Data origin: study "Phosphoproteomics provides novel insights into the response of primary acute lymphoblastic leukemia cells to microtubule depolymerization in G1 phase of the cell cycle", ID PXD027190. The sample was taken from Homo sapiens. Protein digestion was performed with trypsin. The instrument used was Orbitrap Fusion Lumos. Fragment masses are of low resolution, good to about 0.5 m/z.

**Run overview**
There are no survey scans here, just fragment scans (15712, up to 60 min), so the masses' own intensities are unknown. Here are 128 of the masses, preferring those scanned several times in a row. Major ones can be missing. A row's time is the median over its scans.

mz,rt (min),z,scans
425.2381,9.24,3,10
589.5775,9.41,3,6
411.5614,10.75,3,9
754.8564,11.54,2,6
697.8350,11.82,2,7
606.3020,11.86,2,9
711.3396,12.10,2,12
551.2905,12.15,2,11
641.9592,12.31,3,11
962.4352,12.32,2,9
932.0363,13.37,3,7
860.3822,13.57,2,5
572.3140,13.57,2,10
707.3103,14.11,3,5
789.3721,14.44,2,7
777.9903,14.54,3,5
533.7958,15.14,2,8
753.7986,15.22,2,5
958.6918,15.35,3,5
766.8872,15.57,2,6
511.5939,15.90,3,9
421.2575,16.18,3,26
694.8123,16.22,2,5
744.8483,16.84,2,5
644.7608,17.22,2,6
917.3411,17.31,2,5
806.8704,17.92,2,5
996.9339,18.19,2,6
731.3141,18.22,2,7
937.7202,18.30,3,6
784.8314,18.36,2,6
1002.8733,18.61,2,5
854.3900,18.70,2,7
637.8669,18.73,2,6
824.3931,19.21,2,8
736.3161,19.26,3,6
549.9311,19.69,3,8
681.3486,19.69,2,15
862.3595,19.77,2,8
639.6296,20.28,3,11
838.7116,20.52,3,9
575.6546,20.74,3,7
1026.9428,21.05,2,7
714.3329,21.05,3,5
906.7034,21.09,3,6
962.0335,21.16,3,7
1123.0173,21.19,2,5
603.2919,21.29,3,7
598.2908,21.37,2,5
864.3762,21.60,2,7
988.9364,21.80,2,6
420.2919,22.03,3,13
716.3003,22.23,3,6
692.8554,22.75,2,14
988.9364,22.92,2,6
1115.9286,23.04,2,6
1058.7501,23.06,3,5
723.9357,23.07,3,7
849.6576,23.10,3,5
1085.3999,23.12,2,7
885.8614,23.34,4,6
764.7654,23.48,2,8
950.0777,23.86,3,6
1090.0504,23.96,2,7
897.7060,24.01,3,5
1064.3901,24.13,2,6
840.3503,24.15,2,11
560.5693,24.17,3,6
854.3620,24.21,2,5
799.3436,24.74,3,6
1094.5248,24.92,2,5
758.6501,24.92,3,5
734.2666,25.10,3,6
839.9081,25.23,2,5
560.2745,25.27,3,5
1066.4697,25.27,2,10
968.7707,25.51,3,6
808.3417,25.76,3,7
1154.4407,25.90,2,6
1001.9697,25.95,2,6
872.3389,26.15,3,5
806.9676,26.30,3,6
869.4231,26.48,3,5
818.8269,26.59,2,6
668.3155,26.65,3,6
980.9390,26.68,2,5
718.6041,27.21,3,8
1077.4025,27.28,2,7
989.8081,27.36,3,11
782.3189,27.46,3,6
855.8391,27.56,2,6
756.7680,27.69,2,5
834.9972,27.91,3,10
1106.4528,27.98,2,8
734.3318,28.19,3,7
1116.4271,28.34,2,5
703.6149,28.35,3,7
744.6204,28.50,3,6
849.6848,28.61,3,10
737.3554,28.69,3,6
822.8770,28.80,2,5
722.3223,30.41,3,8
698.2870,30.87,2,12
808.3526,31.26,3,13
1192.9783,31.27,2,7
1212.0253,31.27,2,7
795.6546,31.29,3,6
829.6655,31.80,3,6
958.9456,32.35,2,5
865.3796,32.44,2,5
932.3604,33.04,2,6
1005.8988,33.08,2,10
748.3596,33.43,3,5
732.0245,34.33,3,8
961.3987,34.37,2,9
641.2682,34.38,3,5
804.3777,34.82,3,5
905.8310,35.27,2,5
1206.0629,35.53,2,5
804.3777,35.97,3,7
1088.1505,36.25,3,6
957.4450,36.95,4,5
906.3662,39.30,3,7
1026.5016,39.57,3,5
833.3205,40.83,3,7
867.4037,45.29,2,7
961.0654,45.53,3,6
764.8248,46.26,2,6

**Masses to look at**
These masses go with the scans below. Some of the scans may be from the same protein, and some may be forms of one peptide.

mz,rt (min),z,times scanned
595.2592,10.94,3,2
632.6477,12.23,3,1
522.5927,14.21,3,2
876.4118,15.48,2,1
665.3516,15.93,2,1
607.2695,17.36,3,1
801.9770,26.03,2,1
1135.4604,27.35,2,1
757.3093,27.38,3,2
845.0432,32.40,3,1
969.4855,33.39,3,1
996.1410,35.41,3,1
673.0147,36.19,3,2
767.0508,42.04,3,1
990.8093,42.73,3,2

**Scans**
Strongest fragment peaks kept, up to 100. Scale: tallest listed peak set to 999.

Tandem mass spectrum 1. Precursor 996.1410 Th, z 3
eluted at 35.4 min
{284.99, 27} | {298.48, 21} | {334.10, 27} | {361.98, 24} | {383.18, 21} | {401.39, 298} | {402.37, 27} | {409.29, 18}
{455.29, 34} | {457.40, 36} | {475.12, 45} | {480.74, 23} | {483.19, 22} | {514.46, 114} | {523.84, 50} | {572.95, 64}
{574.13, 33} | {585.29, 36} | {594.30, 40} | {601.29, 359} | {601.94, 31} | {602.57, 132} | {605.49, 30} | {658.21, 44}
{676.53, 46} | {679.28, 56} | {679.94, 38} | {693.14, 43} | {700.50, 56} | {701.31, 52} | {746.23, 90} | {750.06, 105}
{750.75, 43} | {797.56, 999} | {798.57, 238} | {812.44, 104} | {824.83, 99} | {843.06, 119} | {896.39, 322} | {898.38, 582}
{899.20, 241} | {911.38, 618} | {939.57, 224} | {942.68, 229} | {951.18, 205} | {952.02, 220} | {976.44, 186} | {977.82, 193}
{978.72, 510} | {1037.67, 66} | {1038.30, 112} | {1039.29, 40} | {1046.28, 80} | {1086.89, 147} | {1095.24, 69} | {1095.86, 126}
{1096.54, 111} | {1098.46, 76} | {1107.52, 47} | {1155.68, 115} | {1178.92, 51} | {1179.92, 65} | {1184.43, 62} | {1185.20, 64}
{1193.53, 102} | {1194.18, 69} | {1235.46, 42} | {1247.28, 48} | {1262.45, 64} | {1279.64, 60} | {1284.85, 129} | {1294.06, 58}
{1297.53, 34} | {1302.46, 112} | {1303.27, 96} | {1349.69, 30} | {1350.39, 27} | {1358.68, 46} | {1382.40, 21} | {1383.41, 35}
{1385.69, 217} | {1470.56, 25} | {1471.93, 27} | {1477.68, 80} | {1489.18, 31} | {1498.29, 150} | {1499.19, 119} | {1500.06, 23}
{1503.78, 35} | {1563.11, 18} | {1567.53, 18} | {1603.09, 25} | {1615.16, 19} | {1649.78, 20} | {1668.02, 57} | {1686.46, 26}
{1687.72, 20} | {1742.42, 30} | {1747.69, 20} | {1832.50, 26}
Shortlist:
1. [+229.1629]-TNS[+79.9663]AEVT[+79.9663]PPVLSVM[+15.9949]GEATPVSIEPR | 0.85
2. [+229.1629]-T[+79.9663]NSAEVT[+79.9663]PPVLSVM[+15.9949]GEATPVSIEPR | 0.15
Localization is not certain.
From: Mitotic deacetylase-associated SANT domain protein (MIDEAS, Q6PJG2)
Annotated peaks, taking the likeliest candidate: 383.18 is y3-H2O+, 401.39 is y3+, 402.37 is y3+ isotope, 514.46 is y4+, 585.29 is b4-H3PO4+, 594.30 is b3-H2O+, 601.29 is y5+, 700.50 is y6+, 750.06 is b11++, 797.56 is y7+, 798.57 is y7+ isotope, 812.44 is b5+, 843.06 is b13++, 896.39 is b15-H3PO4++, 898.38 is y8+, 899.20 is y8+ isotope, 911.38 is b6+, 1086.89 is b18-H2O++, 1095.24 is b19-H3PO4++, 1095.86 is b18++, 1155.68 is y11+, 1193.53 is b20++, 1279.64 is y24-H3PO4++, 1284.85 is b22-H2O++, 1385.69 is b10+

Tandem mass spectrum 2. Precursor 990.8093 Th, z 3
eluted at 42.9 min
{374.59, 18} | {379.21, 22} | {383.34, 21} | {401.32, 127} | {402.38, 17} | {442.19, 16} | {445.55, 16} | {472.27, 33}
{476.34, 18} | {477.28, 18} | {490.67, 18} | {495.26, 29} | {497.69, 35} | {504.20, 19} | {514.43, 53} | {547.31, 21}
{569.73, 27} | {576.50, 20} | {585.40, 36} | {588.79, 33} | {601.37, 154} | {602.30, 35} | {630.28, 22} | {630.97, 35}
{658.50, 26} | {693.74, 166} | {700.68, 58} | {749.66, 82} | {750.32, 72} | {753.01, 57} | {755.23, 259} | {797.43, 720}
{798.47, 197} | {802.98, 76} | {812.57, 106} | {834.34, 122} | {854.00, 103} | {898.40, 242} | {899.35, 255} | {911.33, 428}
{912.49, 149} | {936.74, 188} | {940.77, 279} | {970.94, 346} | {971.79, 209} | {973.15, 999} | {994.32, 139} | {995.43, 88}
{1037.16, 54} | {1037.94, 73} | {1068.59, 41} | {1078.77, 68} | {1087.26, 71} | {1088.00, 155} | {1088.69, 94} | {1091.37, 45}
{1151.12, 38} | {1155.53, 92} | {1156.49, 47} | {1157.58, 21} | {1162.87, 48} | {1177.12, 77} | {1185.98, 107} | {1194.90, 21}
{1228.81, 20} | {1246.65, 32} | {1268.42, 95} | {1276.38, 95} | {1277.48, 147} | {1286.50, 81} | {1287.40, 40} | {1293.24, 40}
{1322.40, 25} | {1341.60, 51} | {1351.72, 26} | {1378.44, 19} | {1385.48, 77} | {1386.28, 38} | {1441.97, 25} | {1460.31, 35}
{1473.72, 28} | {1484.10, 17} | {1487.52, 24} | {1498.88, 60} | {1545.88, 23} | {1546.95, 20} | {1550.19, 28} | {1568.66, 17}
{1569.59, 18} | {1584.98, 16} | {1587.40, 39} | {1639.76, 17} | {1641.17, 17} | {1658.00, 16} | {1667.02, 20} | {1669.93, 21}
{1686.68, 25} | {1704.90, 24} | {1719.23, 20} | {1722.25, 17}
Relative to scan 1, the neutral mass is about 16.00 Da lighter. Recurring here: that scan's b5+, b6+, y3+, y5+, y7+, y8+ and y11+. Moved by the same mass, divided by the ion's charge: that scan's b20++ to 1185.98.
Shortlist:
1. [+229.1629]-TNS[+79.9663]AEVT[+79.9663]PPVLSVMGEATPVSIEPR | 0.80
2. [+229.1629]-T[+79.9663]NSAEVT[+79.9663]PPVLSVMGEATPVSIEPR | 0.10
Localization is not certain.
From: Mitotic deacetylase-associated SANT domain protein (MIDEAS, Q6PJG2)
Annotated peaks, taking the likeliest candidate: 401.32 is y3+, 402.38 is y3+ isotope, 585.40 is b4-H3PO4+, 601.37 is y5+, 602.30 is y5+ isotope, 693.74 is y13++, 797.43 is y7+, 798.47 is y7+ isotope, 812.57 is b5+, 898.40 is y8+, 899.35 is b14-H2O++, 911.33 is b6+, 912.49 is b6+ isotope, 936.74 is b15++, 994.32 is b7-H3PO4+, 995.43 is b7-H3PO4+ isotope, 1037.16 is b17++, 1091.37 is b8-H3PO4+, 1155.53 is y11+, 1156.49 is y11+ isotope, 1185.98 is b20++, 1268.42 is b9-H2O+, 1286.50 is b9+, 1287.40 is b9+ isotope, 1498.88 is b11+

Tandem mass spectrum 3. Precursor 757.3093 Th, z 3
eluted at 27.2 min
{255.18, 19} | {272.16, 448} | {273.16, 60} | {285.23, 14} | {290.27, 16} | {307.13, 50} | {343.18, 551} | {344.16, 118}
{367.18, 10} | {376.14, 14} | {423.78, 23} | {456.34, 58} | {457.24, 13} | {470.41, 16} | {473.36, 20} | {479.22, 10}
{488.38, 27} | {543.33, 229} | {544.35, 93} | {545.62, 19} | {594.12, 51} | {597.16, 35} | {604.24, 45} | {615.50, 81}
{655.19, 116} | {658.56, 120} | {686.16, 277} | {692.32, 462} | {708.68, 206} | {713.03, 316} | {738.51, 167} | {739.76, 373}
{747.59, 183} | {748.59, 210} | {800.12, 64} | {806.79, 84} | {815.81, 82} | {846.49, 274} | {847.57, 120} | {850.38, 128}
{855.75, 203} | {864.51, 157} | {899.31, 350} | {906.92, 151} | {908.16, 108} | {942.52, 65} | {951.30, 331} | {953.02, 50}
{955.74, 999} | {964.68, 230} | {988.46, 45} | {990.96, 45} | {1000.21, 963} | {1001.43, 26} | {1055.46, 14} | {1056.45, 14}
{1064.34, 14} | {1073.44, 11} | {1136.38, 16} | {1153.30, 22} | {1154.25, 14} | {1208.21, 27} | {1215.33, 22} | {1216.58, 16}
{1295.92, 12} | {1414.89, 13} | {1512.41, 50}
Shortlist:
1. [+229.1629]-MNEEIS[+79.9663]SDS[+79.9663]ESESLAPR | 0.25
2. [+229.1629]-MNEEIS[+79.9663]SDSES[+79.9663]ESLAPR | 0.25
3. [+229.1629]-MNEEISS[+79.9663]DSES[+79.9663]ESLAPR | 0.20
4. [+229.1629]-MNEEISS[+79.9663]DS[+79.9663]ESESLAPR | 0.20
Localization is not certain.
From: U3 small nucleolar RNA-interacting protein 2 (RRP9, O43818)
Annotated peaks, taking the likeliest candidate: 272.16 is y2+, 343.18 is y3+, 423.78 is b5++, 456.34 is y4+, 543.33 is y5+, 544.35 is y5+ isotope, 604.24 is b3+, 655.19 is y6-NH3+, 713.03 is y12++, 747.59 is b10-H2O++, 800.12 is b11++, 815.81 is b12-H3PO4++, 846.49 is b5+, 847.57 is b5+ isotope, 855.75 is b12-H2O++ or b12-NH3++, 864.51 is b12++, 951.30 is b15-H3PO4++, 955.74 is y16++, 964.68 is b14++, 990.96 is b15-H2O++, 1000.21 is b15++, 1055.46 is y9+, 1215.33 is b8+

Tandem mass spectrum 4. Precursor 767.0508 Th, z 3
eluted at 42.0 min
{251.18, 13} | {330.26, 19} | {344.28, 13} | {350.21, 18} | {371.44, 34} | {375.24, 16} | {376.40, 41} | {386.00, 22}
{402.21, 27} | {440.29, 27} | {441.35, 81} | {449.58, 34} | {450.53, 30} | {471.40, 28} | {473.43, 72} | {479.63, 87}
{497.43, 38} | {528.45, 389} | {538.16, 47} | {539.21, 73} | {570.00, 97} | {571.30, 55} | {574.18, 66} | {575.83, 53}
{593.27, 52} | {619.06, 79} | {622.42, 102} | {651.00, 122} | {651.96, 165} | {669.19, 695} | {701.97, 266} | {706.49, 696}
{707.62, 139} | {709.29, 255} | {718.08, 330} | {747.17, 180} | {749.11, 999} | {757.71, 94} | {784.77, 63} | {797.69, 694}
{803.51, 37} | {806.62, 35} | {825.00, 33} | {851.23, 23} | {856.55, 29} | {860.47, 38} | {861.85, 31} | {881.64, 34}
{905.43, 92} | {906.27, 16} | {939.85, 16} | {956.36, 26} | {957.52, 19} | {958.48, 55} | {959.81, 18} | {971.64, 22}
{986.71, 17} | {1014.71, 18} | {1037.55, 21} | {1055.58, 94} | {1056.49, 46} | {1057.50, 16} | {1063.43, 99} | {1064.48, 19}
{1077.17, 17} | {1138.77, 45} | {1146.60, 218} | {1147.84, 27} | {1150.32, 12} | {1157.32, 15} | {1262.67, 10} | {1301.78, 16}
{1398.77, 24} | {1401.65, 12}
Shortlist:
1. [+229.1629]-SFELPPYT[+79.9663]PPPILS[+79.9663]PVR | 0.99
From: Mitotic deacetylase-associated SANT domain protein (MIDEAS, Q6PJG2)
Annotated peaks: 440.29 is y4-H3PO4+, 479.63 is y8++ or y9-H3PO4++, 528.45 is y9++, 538.16 is y4+, 570.00 is y10-H3PO4++, 593.27 is b3+, 619.06 is y10++, 622.42 is b9-H3PO4++, 651.00 is y5+ or y11-H3PO4++, 706.49 is b4+, 707.62 is b4+ isotope, 749.11 is y12++, 797.69 is y13++, 803.51 is b5+, 825.00 is b12++, 860.47 is y8-H3PO4+, 881.64 is b13++, 958.48 is y8+, 1037.55 is y9-H2O+, 1055.58 is y9+, 1056.49 is y9+ isotope, 1063.43 is b7+, 1064.48 is b7+ isotope, 1146.60 is b8-H3PO4+, 1398.77 is y12-H3PO4+

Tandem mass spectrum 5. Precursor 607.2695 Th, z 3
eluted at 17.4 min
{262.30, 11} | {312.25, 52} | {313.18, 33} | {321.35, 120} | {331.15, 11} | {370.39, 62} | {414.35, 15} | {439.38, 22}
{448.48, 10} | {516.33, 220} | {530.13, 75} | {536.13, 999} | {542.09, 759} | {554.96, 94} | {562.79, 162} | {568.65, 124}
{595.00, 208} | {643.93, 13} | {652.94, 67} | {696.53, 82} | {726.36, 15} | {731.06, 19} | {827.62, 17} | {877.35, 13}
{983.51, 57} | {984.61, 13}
Shortlist:
1. [+229.1629]-GNDPLTSS[+79.9663]PGRS[+79.9663]SR | 0.60
2. [+229.1629]-GNDPLTS[+79.9663]SPGRS[+79.9663]SR | 0.20
3. [+229.1629]-GNDPLTSS[+79.9663]PGRSS[+79.9663]R | 0.10
Localization is not certain.
From: DNA replication licensing factor MCM2 (MCM2, P49736)
Annotated peaks, taking the likeliest candidate: 321.35 is y6-H3PO4++, 370.39 is y6++, 516.33 is b3+, 652.94 is y11++, 696.53 is b11++, 983.51 is b8-H3PO4+, 984.61 is b8-H3PO4+ isotope

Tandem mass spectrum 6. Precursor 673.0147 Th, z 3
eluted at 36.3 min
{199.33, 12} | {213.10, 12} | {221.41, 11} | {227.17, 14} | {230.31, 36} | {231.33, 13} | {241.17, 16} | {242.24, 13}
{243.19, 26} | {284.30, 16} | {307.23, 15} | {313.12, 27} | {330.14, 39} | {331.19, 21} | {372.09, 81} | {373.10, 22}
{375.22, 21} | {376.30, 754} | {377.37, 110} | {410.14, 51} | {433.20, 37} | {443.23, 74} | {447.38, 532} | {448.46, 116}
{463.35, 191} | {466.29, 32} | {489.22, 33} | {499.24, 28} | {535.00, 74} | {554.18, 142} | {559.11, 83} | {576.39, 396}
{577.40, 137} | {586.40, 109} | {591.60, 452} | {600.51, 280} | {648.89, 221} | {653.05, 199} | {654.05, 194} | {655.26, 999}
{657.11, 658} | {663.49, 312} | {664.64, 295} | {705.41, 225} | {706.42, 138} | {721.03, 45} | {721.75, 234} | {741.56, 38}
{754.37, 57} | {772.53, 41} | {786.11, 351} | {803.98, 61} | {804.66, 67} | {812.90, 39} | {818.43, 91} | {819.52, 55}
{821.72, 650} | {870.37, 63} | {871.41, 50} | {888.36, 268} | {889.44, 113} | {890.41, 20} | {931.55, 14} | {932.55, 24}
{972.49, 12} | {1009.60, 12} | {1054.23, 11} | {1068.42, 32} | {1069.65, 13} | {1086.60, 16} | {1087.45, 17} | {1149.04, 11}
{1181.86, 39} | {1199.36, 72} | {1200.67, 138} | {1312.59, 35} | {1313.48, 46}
Shortlist:
1. [+229.1629]-NS[+79.9663]ETFPTILEEAK[+229.1629] | 0.80
2. [+229.1629]-NSET[+79.9663]FPTILEEAK[+229.1629] | 0.15
Localization is not certain.
From: Protein diaphanous homolog 1 (DIAPH1, O60610)
Annotated peaks, taking the likeliest candidate: 376.30 is y1+, 377.37 is y1+ isotope, 447.38 is y2+, 448.46 is y2+ isotope, 466.29 is y6++, 576.39 is y3+, 577.40 is y3+ isotope, 591.60 is b8-H2O++, 600.51 is b8++, 657.11 is b9++, 705.41 is y4+, 721.75 is b10++, 772.53 is b12-H3PO4++, 786.11 is b11++, 818.43 is y5+, 819.52 is y5+ isotope, 821.72 is b12++, 870.37 is b5-H2O+, 888.36 is b5+, 889.44 is b5+ isotope, 931.55 is y6+, 1068.42 is b7-H2O+, 1312.59 is b9+

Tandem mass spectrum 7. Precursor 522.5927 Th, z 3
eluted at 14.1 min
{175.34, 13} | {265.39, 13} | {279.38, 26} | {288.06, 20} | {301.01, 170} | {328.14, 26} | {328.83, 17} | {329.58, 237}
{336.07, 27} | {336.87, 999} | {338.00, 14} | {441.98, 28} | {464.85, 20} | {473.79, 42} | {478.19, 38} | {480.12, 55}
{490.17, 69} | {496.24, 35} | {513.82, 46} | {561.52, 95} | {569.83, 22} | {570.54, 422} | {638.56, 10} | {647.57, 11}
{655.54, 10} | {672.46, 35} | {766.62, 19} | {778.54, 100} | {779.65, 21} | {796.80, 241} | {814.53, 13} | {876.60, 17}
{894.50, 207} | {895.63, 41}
Shortlist:
1. [+229.1629]-RGNDPLTSS[+79.9663]PGR | 0.98
From: DNA replication licensing factor MCM2 (MCM2, P49736)
Annotated peaks: 279.38 is b3++, 329.58 is y3+, 336.87 is b4++, 441.98 is b6++, 478.19 is y4-H2O+, 490.17 is precursor-H3PO4+++, 496.24 is y4+, 570.54 is b9-H3PO4++, 672.46 is b4+, 894.50 is y8+, 895.63 is y8+ isotope

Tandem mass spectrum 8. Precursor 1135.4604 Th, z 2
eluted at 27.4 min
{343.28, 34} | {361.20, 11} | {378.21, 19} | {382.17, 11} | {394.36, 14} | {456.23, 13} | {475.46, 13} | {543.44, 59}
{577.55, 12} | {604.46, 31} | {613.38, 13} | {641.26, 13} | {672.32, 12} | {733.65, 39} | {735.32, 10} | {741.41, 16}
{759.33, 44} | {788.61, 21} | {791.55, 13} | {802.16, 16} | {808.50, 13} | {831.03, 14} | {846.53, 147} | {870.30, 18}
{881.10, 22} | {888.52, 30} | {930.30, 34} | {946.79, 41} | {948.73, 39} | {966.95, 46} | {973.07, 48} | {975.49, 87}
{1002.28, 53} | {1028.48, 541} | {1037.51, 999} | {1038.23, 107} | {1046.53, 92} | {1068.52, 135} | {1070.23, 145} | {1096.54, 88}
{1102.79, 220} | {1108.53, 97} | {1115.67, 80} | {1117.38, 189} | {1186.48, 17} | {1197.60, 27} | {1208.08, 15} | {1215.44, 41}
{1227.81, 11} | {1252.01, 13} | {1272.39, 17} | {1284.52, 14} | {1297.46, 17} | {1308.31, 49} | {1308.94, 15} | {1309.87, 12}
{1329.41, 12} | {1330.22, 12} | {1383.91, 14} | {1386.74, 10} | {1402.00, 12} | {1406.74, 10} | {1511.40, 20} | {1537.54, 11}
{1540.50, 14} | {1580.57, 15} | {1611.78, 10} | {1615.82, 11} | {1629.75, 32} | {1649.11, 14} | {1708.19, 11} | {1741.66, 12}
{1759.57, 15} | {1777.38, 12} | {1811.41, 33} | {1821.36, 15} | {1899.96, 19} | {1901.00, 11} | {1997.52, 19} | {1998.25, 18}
Shortlist:
1. [+229.1629]-MNEEIS[+79.9663]SDS[+79.9663]ESESLAPR | 0.50
2. [+229.1629]-MNEEISS[+79.9663]DS[+79.9663]ESESLAPR | 0.45
3. [+229.1629]-MNEEIS[+79.9663]S[+79.9663]DSESESLAPR | 0.05
Localization is not certain.
From: U3 small nucleolar RNA-interacting protein 2 (RRP9, O43818)
Annotated peaks, taking the likeliest candidate: 343.28 is y3+, 543.44 is y5+, 604.46 is b3+, 733.65 is b4+, 759.33 is y7+, 846.53 is b5+, 888.52 is y8+, 1037.51 is y9-H2O+, 1117.38 is b8-H3PO4+, 1197.60 is b8-H2O+, 1215.44 is b8+, 1284.52 is b9-H3PO4+, 1511.40 is b10+, 1629.75 is b12-H3PO4+

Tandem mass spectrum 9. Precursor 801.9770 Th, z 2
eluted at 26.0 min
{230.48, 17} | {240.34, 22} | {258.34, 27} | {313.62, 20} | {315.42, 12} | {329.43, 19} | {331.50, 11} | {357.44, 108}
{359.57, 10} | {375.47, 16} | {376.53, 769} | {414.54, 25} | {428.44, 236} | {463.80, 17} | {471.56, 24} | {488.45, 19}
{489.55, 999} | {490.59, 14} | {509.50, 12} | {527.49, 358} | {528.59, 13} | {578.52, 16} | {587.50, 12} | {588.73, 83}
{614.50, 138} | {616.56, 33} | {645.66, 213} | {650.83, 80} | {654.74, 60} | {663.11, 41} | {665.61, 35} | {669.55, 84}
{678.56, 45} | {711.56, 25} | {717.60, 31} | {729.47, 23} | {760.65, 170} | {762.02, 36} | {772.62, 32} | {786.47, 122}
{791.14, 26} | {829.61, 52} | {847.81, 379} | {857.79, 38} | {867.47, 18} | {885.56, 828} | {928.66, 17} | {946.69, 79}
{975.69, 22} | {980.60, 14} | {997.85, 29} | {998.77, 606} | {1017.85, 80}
Shortlist:
1. [+229.1629]-EEQIRRWK[+229.1629] | 0.50
2. [+229.1629]-EEQLRRWK[+229.1629] | 0.05
These differ only by I and L, which have the same mass.
From: SH2 domain-containing protein 4A (SH2D4A, Q9H788) (or a close relative), if the peptide is right
Annotated peaks, taking the likeliest candidate: 376.53 is y1+, 588.73 is a3+, 616.56 is b3+, 711.56 is b4-H2O+, 729.47 is b4+, 885.56 is b5+

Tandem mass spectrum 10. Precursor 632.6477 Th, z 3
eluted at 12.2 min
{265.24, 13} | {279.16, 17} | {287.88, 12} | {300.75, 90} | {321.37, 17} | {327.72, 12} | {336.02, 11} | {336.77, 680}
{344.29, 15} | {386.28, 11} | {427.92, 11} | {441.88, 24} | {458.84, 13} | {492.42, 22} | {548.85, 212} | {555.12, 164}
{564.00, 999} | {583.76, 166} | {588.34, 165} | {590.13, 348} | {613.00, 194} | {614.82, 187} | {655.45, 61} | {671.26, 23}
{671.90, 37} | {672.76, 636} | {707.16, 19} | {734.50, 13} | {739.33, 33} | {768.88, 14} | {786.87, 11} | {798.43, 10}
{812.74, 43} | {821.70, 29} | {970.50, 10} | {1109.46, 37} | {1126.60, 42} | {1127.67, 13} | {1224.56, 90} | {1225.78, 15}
Relative to scan 7, this peptide measures about 330.16 Da heavier. Shared peaks include that scan's b4++ and b6++. Moved by the same mass: that scan's y8+ to 1224.56 (y11+ here).
Shortlist:
1. [+229.1629]-RGNDPLTSSPGRS[+79.9663]SR | 0.65
2. [+229.1629]-RGNDPLTSSPGRSS[+79.9663]R | 0.15
3. [+229.1629]-RGNDPLTSS[+79.9663]PGRSSR | 0.10
Localization is not certain.
From: DNA replication licensing factor MCM2 (MCM2, P49736)
Annotated peaks, taking the likeliest candidate: 336.77 is b4++, 441.88 is b6++, 492.42 is b7++, 555.12 is y10-H2O++, 564.00 is y11-H3PO4++ or y10++, 613.00 is y11++, 655.45 is b4-NH3+, 739.33 is y6+, 812.74 is b14-H3PO4++, 1109.46 is y10-H2O+, 1126.60 is y11-H3PO4+, 1224.56 is y11+

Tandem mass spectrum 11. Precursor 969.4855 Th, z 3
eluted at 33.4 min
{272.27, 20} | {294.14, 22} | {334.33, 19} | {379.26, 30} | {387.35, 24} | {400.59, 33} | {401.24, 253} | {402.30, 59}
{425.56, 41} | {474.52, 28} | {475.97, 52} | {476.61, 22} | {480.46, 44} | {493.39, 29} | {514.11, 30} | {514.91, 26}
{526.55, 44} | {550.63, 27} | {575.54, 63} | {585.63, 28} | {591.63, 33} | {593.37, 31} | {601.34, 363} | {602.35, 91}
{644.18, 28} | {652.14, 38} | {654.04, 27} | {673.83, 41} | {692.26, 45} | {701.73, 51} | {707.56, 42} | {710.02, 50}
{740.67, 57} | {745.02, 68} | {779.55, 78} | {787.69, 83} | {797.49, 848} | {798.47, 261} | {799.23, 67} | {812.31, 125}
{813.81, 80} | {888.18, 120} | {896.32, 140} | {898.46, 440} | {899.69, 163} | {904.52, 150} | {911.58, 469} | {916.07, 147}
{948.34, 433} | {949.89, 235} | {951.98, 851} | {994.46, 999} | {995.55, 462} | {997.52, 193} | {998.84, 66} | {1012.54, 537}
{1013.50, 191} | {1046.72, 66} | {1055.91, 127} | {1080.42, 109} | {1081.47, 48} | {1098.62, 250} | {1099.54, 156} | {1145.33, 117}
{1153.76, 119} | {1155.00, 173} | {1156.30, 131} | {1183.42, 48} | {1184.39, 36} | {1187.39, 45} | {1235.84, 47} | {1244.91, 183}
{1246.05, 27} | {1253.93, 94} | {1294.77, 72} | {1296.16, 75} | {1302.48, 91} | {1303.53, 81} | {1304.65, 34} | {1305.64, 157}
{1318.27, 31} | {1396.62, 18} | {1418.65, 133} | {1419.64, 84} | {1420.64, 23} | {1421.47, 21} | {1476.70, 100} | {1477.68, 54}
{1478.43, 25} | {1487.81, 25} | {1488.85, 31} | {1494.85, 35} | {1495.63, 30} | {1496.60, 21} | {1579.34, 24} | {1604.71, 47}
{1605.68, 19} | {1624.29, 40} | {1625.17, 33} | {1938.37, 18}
Against scan 1, the neutral mass is about 79.97 Da lighter. The peaks in common include that scan's b5+, b6+, y3+, y5+, y7+ and y8+. Shifted by that mass, divided by the ion's charge: that scan's b10+ to 1305.64, b18++ to 1055.91, b20++ to 1153.76.
Shortlist:
1. [+229.1629]-TNS[+79.9663]AEVTPPVLSVM[+15.9949]GEATPVSIEPR | 0.90
2. [+229.1629]-T[+79.9663]NSAEVTPPVLSVM[+15.9949]GEATPVSIEPR | 0.05
Localization is not certain.
From: Mitotic deacetylase-associated SANT domain protein (MIDEAS, Q6PJG2)
Annotated peaks, taking the likeliest candidate: 272.27 is y2+, 401.24 is y3+, 402.30 is y3+ isotope, 601.34 is y5+, 602.35 is y5+ isotope, 652.14 is y12++, 779.55 is y7-H2O+, 797.49 is y7+, 798.47 is y7+ isotope, 812.31 is b5+, 898.46 is y8+, 911.58 is b6+, 948.34 is y18++, 994.46 is b7-H2O+, 995.55 is b7-H2O+ isotope, 998.84 is y19++, 1012.54 is b7+, 1013.50 is b7+ isotope, 1055.91 is b18++, 1098.62 is y10+, 1099.54 is y10+ isotope, 1153.76 is b20++, 1244.91 is b22-H2O++, 1253.93 is b22++, 1305.64 is b10+, 1418.65 is b11+, 1419.64 is b11+ isotope, 1487.81 is b12-H2O+, 1488.85 is y14+, 1604.71 is b13+, 1605.68 is b13+ isotope

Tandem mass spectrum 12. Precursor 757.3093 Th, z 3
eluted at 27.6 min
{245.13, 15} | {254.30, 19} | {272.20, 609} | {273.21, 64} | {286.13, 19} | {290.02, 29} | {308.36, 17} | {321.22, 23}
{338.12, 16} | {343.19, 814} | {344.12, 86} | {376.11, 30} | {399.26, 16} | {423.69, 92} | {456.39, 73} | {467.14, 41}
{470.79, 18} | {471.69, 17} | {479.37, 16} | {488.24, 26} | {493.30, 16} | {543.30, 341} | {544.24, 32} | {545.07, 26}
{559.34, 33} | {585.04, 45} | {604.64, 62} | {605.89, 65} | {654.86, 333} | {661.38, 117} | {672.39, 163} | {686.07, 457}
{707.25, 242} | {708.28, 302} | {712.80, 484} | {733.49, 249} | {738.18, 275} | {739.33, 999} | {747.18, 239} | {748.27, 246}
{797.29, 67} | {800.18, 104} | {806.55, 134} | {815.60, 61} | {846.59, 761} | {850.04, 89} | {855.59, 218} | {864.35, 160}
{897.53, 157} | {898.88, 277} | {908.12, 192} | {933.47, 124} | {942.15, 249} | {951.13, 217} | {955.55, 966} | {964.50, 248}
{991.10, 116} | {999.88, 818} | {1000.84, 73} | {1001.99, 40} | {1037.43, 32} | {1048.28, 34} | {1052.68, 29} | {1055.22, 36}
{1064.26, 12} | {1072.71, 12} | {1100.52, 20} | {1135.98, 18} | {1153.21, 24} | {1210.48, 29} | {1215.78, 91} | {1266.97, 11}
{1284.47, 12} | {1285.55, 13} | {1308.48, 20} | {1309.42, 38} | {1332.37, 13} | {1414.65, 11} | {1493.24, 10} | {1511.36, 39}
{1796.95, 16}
Shortlist:
1. [+229.1629]-MNEEISS[+79.9663]DS[+79.9663]ESESLAPR | 0.80
2. [+229.1629]-MNEEISS[+79.9663]DSES[+79.9663]ESLAPR | 0.15
Localization is not certain.
From: U3 small nucleolar RNA-interacting protein 2 (RRP9, O43818)
Annotated peaks, taking the likeliest candidate: 272.20 is y2+, 343.19 is y3+, 423.69 is b5++, 456.39 is y4+, 543.30 is y5+, 544.24 is y5+ isotope, 559.34 is b8-H3PO4++, 672.39 is y6+, 707.25 is b10-H3PO4++, 712.80 is y12++, 733.49 is b4+, 747.18 is b10-H2O++, 800.18 is b11++, 815.60 is b12-H3PO4++, 846.59 is b5+, 855.59 is b12-H2O++, 864.35 is b12++, 908.12 is b13++, 933.47 is b6+, 951.13 is b15-H3PO4++, 955.55 is y16++, 964.50 is b14++, 991.10 is b15-H2O++, 999.88 is b15++, 1037.43 is y9-H2O+, 1048.28 is b16++, 1100.52 is b7+, 1284.47 is b9-H3PO4+

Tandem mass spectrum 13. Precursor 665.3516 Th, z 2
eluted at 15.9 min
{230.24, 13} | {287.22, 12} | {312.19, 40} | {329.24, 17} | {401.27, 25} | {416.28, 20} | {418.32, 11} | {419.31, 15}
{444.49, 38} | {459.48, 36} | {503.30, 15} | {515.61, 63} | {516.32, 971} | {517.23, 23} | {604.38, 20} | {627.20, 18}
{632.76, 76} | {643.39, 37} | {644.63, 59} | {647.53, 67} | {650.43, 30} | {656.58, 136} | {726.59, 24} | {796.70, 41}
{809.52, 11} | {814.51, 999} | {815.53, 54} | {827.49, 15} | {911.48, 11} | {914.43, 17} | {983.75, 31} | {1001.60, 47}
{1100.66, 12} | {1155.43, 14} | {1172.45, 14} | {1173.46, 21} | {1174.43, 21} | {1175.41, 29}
Shortlist:
1. [+229.1629]-GNDPLTSSPGR | 0.99
From: DNA replication licensing factor MCM2 (MCM2, P49736)
Annotated peaks: 287.22 is b1+, 312.19 is y3-NH3+, 329.24 is y3+, 401.27 is b2+, 416.28 is y4+, 516.32 is b3+, 517.23 is b3+ isotope, 656.58 is precursor-H2O++, 726.59 is b5+, 809.52 is b6-H2O+, 814.51 is y8+, 815.53 is y8+ isotope, 827.49 is b6+, 911.48 is y9-H2O+, 1001.60 is b8+

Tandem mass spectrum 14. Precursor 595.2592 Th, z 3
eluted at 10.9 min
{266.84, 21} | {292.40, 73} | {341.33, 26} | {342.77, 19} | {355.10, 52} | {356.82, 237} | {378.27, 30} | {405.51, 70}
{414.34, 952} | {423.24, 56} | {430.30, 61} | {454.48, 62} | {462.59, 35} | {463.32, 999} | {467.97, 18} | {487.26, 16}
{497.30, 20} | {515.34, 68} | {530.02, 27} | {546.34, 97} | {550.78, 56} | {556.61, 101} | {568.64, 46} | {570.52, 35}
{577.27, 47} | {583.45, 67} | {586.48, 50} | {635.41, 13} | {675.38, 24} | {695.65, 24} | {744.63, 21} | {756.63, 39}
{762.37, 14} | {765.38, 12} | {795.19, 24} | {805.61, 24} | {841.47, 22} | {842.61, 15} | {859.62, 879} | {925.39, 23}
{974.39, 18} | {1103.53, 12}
Shortlist:
1. [+229.1629]-RQS[+79.9663]EDPSC[+57.0215]PNER | 0.99
From: Anoctamin-6 (ANO6, Q4KMQ2)
Annotated peaks: 292.40 is b3-H3PO4++, 341.33 is b3++, 356.82 is b4-H3PO4++, 414.34 is b5-H3PO4++, 430.30 is y7++, 515.34 is y4+, 546.34 is b7-H2O++, 583.45 is b3-H3PO4+, 586.48 is b8-H3PO4++, 675.38 is y5+, 756.63 is b11-H3PO4++, 762.37 is y6+, 805.61 is b11++, 841.47 is y7-H2O+, 842.61 is y7-H2O+ isotope, 859.62 is y7+, 925.39 is b5+, 974.39 is y8+, 1103.53 is y9+

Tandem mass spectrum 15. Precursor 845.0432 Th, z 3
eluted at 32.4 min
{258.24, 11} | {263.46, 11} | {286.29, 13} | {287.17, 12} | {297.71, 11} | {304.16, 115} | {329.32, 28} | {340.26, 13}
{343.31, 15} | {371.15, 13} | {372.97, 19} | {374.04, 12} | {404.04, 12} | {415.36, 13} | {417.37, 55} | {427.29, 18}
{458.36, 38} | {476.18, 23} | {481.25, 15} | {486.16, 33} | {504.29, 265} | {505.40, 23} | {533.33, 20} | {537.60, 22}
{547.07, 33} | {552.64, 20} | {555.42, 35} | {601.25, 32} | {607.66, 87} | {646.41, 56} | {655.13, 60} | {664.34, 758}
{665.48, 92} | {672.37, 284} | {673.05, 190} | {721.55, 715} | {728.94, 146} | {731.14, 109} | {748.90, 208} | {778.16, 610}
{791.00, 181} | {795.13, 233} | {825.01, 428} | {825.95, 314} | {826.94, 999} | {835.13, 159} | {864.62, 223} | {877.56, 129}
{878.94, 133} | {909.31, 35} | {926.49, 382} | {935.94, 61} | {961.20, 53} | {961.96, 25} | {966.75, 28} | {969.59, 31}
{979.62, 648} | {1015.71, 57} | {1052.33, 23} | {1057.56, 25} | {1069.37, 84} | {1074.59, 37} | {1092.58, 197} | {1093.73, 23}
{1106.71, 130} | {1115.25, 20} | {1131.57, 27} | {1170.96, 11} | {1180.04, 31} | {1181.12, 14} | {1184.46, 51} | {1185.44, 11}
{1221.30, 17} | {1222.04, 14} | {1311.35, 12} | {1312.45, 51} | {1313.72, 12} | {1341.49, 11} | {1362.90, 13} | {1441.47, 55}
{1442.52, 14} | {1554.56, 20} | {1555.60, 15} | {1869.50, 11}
Shortlist:
1. [+229.1629]-VENGS[+79.9663]LC[+57.0215]DQEIDSIC[+57.0215]SIER | 0.99
From: Phosphatidylinositol 3,4,5-trisphosphate 3-phosphatase and dual-specificity protein phosphatase PTEN (PTEN, P60484)
Annotated peaks: 304.16 is y2+, 329.32 is b1+, 417.37 is y3+, 458.36 is b2+, 504.29 is y4+, 505.40 is y4+ isotope, 547.07 is y9++, 555.42 is b3-NH3+, 607.66 is b9-H3PO4++, 646.41 is y5-H2O+, 664.34 is y5+, 665.48 is y5+ isotope, 672.37 is b10-H3PO4++, 721.55 is b10++, 728.94 is b11-H3PO4++, 778.16 is b11++, 835.13 is b12++, 864.62 is y7+, 878.94 is b13++, 909.31 is b6+, 926.49 is b14-H2O++, 966.75 is b15-H3PO4++, 979.62 is y8+, 1015.71 is b15++, 1069.37 is b7+, 1074.59 is y9-H2O+, 1092.58 is y9+, 1093.73 is y9+ isotope, 1106.71 is b17-H2O++, 1180.04 is b18++, 1184.46 is b8+, 1185.44 is b8+ isotope, 1312.45 is b9+, 1441.47 is b10+, 1442.52 is b10+ isotope, 1554.56 is b11+, 1555.60 is b11+ isotope

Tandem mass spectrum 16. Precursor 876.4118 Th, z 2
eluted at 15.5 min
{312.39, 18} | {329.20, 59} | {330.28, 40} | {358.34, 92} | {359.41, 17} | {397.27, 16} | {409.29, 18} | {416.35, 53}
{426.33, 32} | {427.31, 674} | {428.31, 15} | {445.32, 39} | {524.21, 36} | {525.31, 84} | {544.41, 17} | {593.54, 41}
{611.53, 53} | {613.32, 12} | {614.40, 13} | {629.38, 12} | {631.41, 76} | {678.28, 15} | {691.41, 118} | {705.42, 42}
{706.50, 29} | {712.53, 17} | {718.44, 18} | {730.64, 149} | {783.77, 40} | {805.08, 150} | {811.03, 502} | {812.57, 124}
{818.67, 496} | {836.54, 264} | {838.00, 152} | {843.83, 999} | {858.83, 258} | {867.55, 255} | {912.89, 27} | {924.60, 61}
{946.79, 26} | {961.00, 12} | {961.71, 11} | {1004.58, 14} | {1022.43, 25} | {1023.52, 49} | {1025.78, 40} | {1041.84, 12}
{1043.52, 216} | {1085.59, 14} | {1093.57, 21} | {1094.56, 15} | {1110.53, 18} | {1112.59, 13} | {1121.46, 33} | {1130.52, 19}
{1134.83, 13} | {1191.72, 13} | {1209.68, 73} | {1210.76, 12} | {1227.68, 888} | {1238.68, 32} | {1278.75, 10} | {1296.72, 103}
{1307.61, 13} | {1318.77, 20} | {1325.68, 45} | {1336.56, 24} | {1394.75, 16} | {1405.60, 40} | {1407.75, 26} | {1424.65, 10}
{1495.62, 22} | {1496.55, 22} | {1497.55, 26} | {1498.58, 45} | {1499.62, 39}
Shortlist:
1. [+229.1629]-QS[+79.9663]PSPSEVSQSPGR | 0.50
2. [+229.1629]-QSPS[+79.9663]PSEVSQSPGR | 0.45
Localization is not certain.
From: Peregrin (BRPF1, P55201)
Annotated peaks, taking the likeliest candidate: 329.20 is y3+, 358.34 is b1+, 359.41 is b1+ isotope, 416.35 is y4+, 427.31 is b2-H3PO4+, 428.31 is b2-H3PO4+ isotope, 525.31 is b2+, 544.41 is y5+, 611.53 is b4-H3PO4+, 631.41 is y6+, 691.41 is b4-H2O+, 730.64 is y7+, 867.55 is precursor-H2O++, 924.60 is b7-H3PO4+, 1022.43 is b7+, 1023.52 is b8-H3PO4+, 1043.52 is y10+, 1093.57 is a8+, 1121.46 is b8+, 1209.68 is y12-H2O+, 1210.76 is y12-H2O+ isotope, 1227.68 is y12+, 1238.68 is b10-H3PO4+, 1296.72 is y13-H3PO4+, 1318.77 is b10-H2O+, 1325.68 is b11-H3PO4+, 1336.56 is b10+, 1405.60 is b11-H2O+

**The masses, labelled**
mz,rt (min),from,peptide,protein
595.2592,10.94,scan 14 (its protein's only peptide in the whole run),[+229.1629]-RQS[+79.9663]EDPSC[+57.0215]PNER,ANO6 (rests on one peptide)
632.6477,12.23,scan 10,[+229.1629]-RGNDPLTSSPGRS[+79.9663]SR (site uncertain),MCM2
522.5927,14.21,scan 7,[+229.1629]-RGNDPLTSS[+79.9663]PGR,MCM2
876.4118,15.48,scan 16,[+229.1629]-QS[+79.9663]PSPSEVSQSPGR (site uncertain),BRPF1
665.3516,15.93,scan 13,[+229.1629]-GNDPLTSSPGR,MCM2
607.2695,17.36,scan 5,[+229.1629]-GNDPLTSS[+79.9663]PGRS[+79.9663]SR (site uncertain),MCM2
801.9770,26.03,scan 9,[+229.1629]-EEQIRRWK[+229.1629] (only a guess),"SH2D4A (or a close relative), if the peptide is right"
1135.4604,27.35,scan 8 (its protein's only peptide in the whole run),[+229.1629]-MNEEIS[+79.9663]SDS[+79.9663]ESESLAPR (site uncertain),RRP9 (rests on one peptide)
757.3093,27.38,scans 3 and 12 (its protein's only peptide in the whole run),[+229.1629]-MNEEISS[+79.9663]DS[+79.9663]ESESLAPR (site uncertain),RRP9 (rests on one peptide)
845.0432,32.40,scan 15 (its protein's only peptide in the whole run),[+229.1629]-VENGS[+79.9663]LC[+57.0215]DQEIDSIC[+57.0215]SIER,PTEN (rests on one peptide)
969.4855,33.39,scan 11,[+229.1629]-TNS[+79.9663]AEVTPPVLSVM[+15.9949]GEATPVSIEPR (site uncertain),MIDEAS
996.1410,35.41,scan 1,[+229.1629]-TNS[+79.9663]AEVT[+79.9663]PPVLSVM[+15.9949]GEATPVSIEPR (site uncertain),MIDEAS
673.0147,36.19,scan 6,[+229.1629]-NS[+79.9663]ETFPTILEEAK[+229.1629] (site uncertain),DIAPH1
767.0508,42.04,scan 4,[+229.1629]-SFELPPYT[+79.9663]PPPILS[+79.9663]PVR,MIDEAS
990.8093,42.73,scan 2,[+229.1629]-TNS[+79.9663]AEVT[+79.9663]PPVLSVMGEATPVSIEPR (site uncertain),MIDEAS

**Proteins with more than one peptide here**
- Scans 1, 2, 4 and 11: 2 peptides of Mitotic deacetylase-associated SANT domain protein (MIDEAS, Q6PJG2). These scans cover residues 648-664 and 698-722 of its 1045 residues.
- Scans 5, 7, 10 and 13: 4 peptides of DNA replication licensing factor MCM2 (MCM2, P49736). These scans cover residues 19-33 of its 904 residues.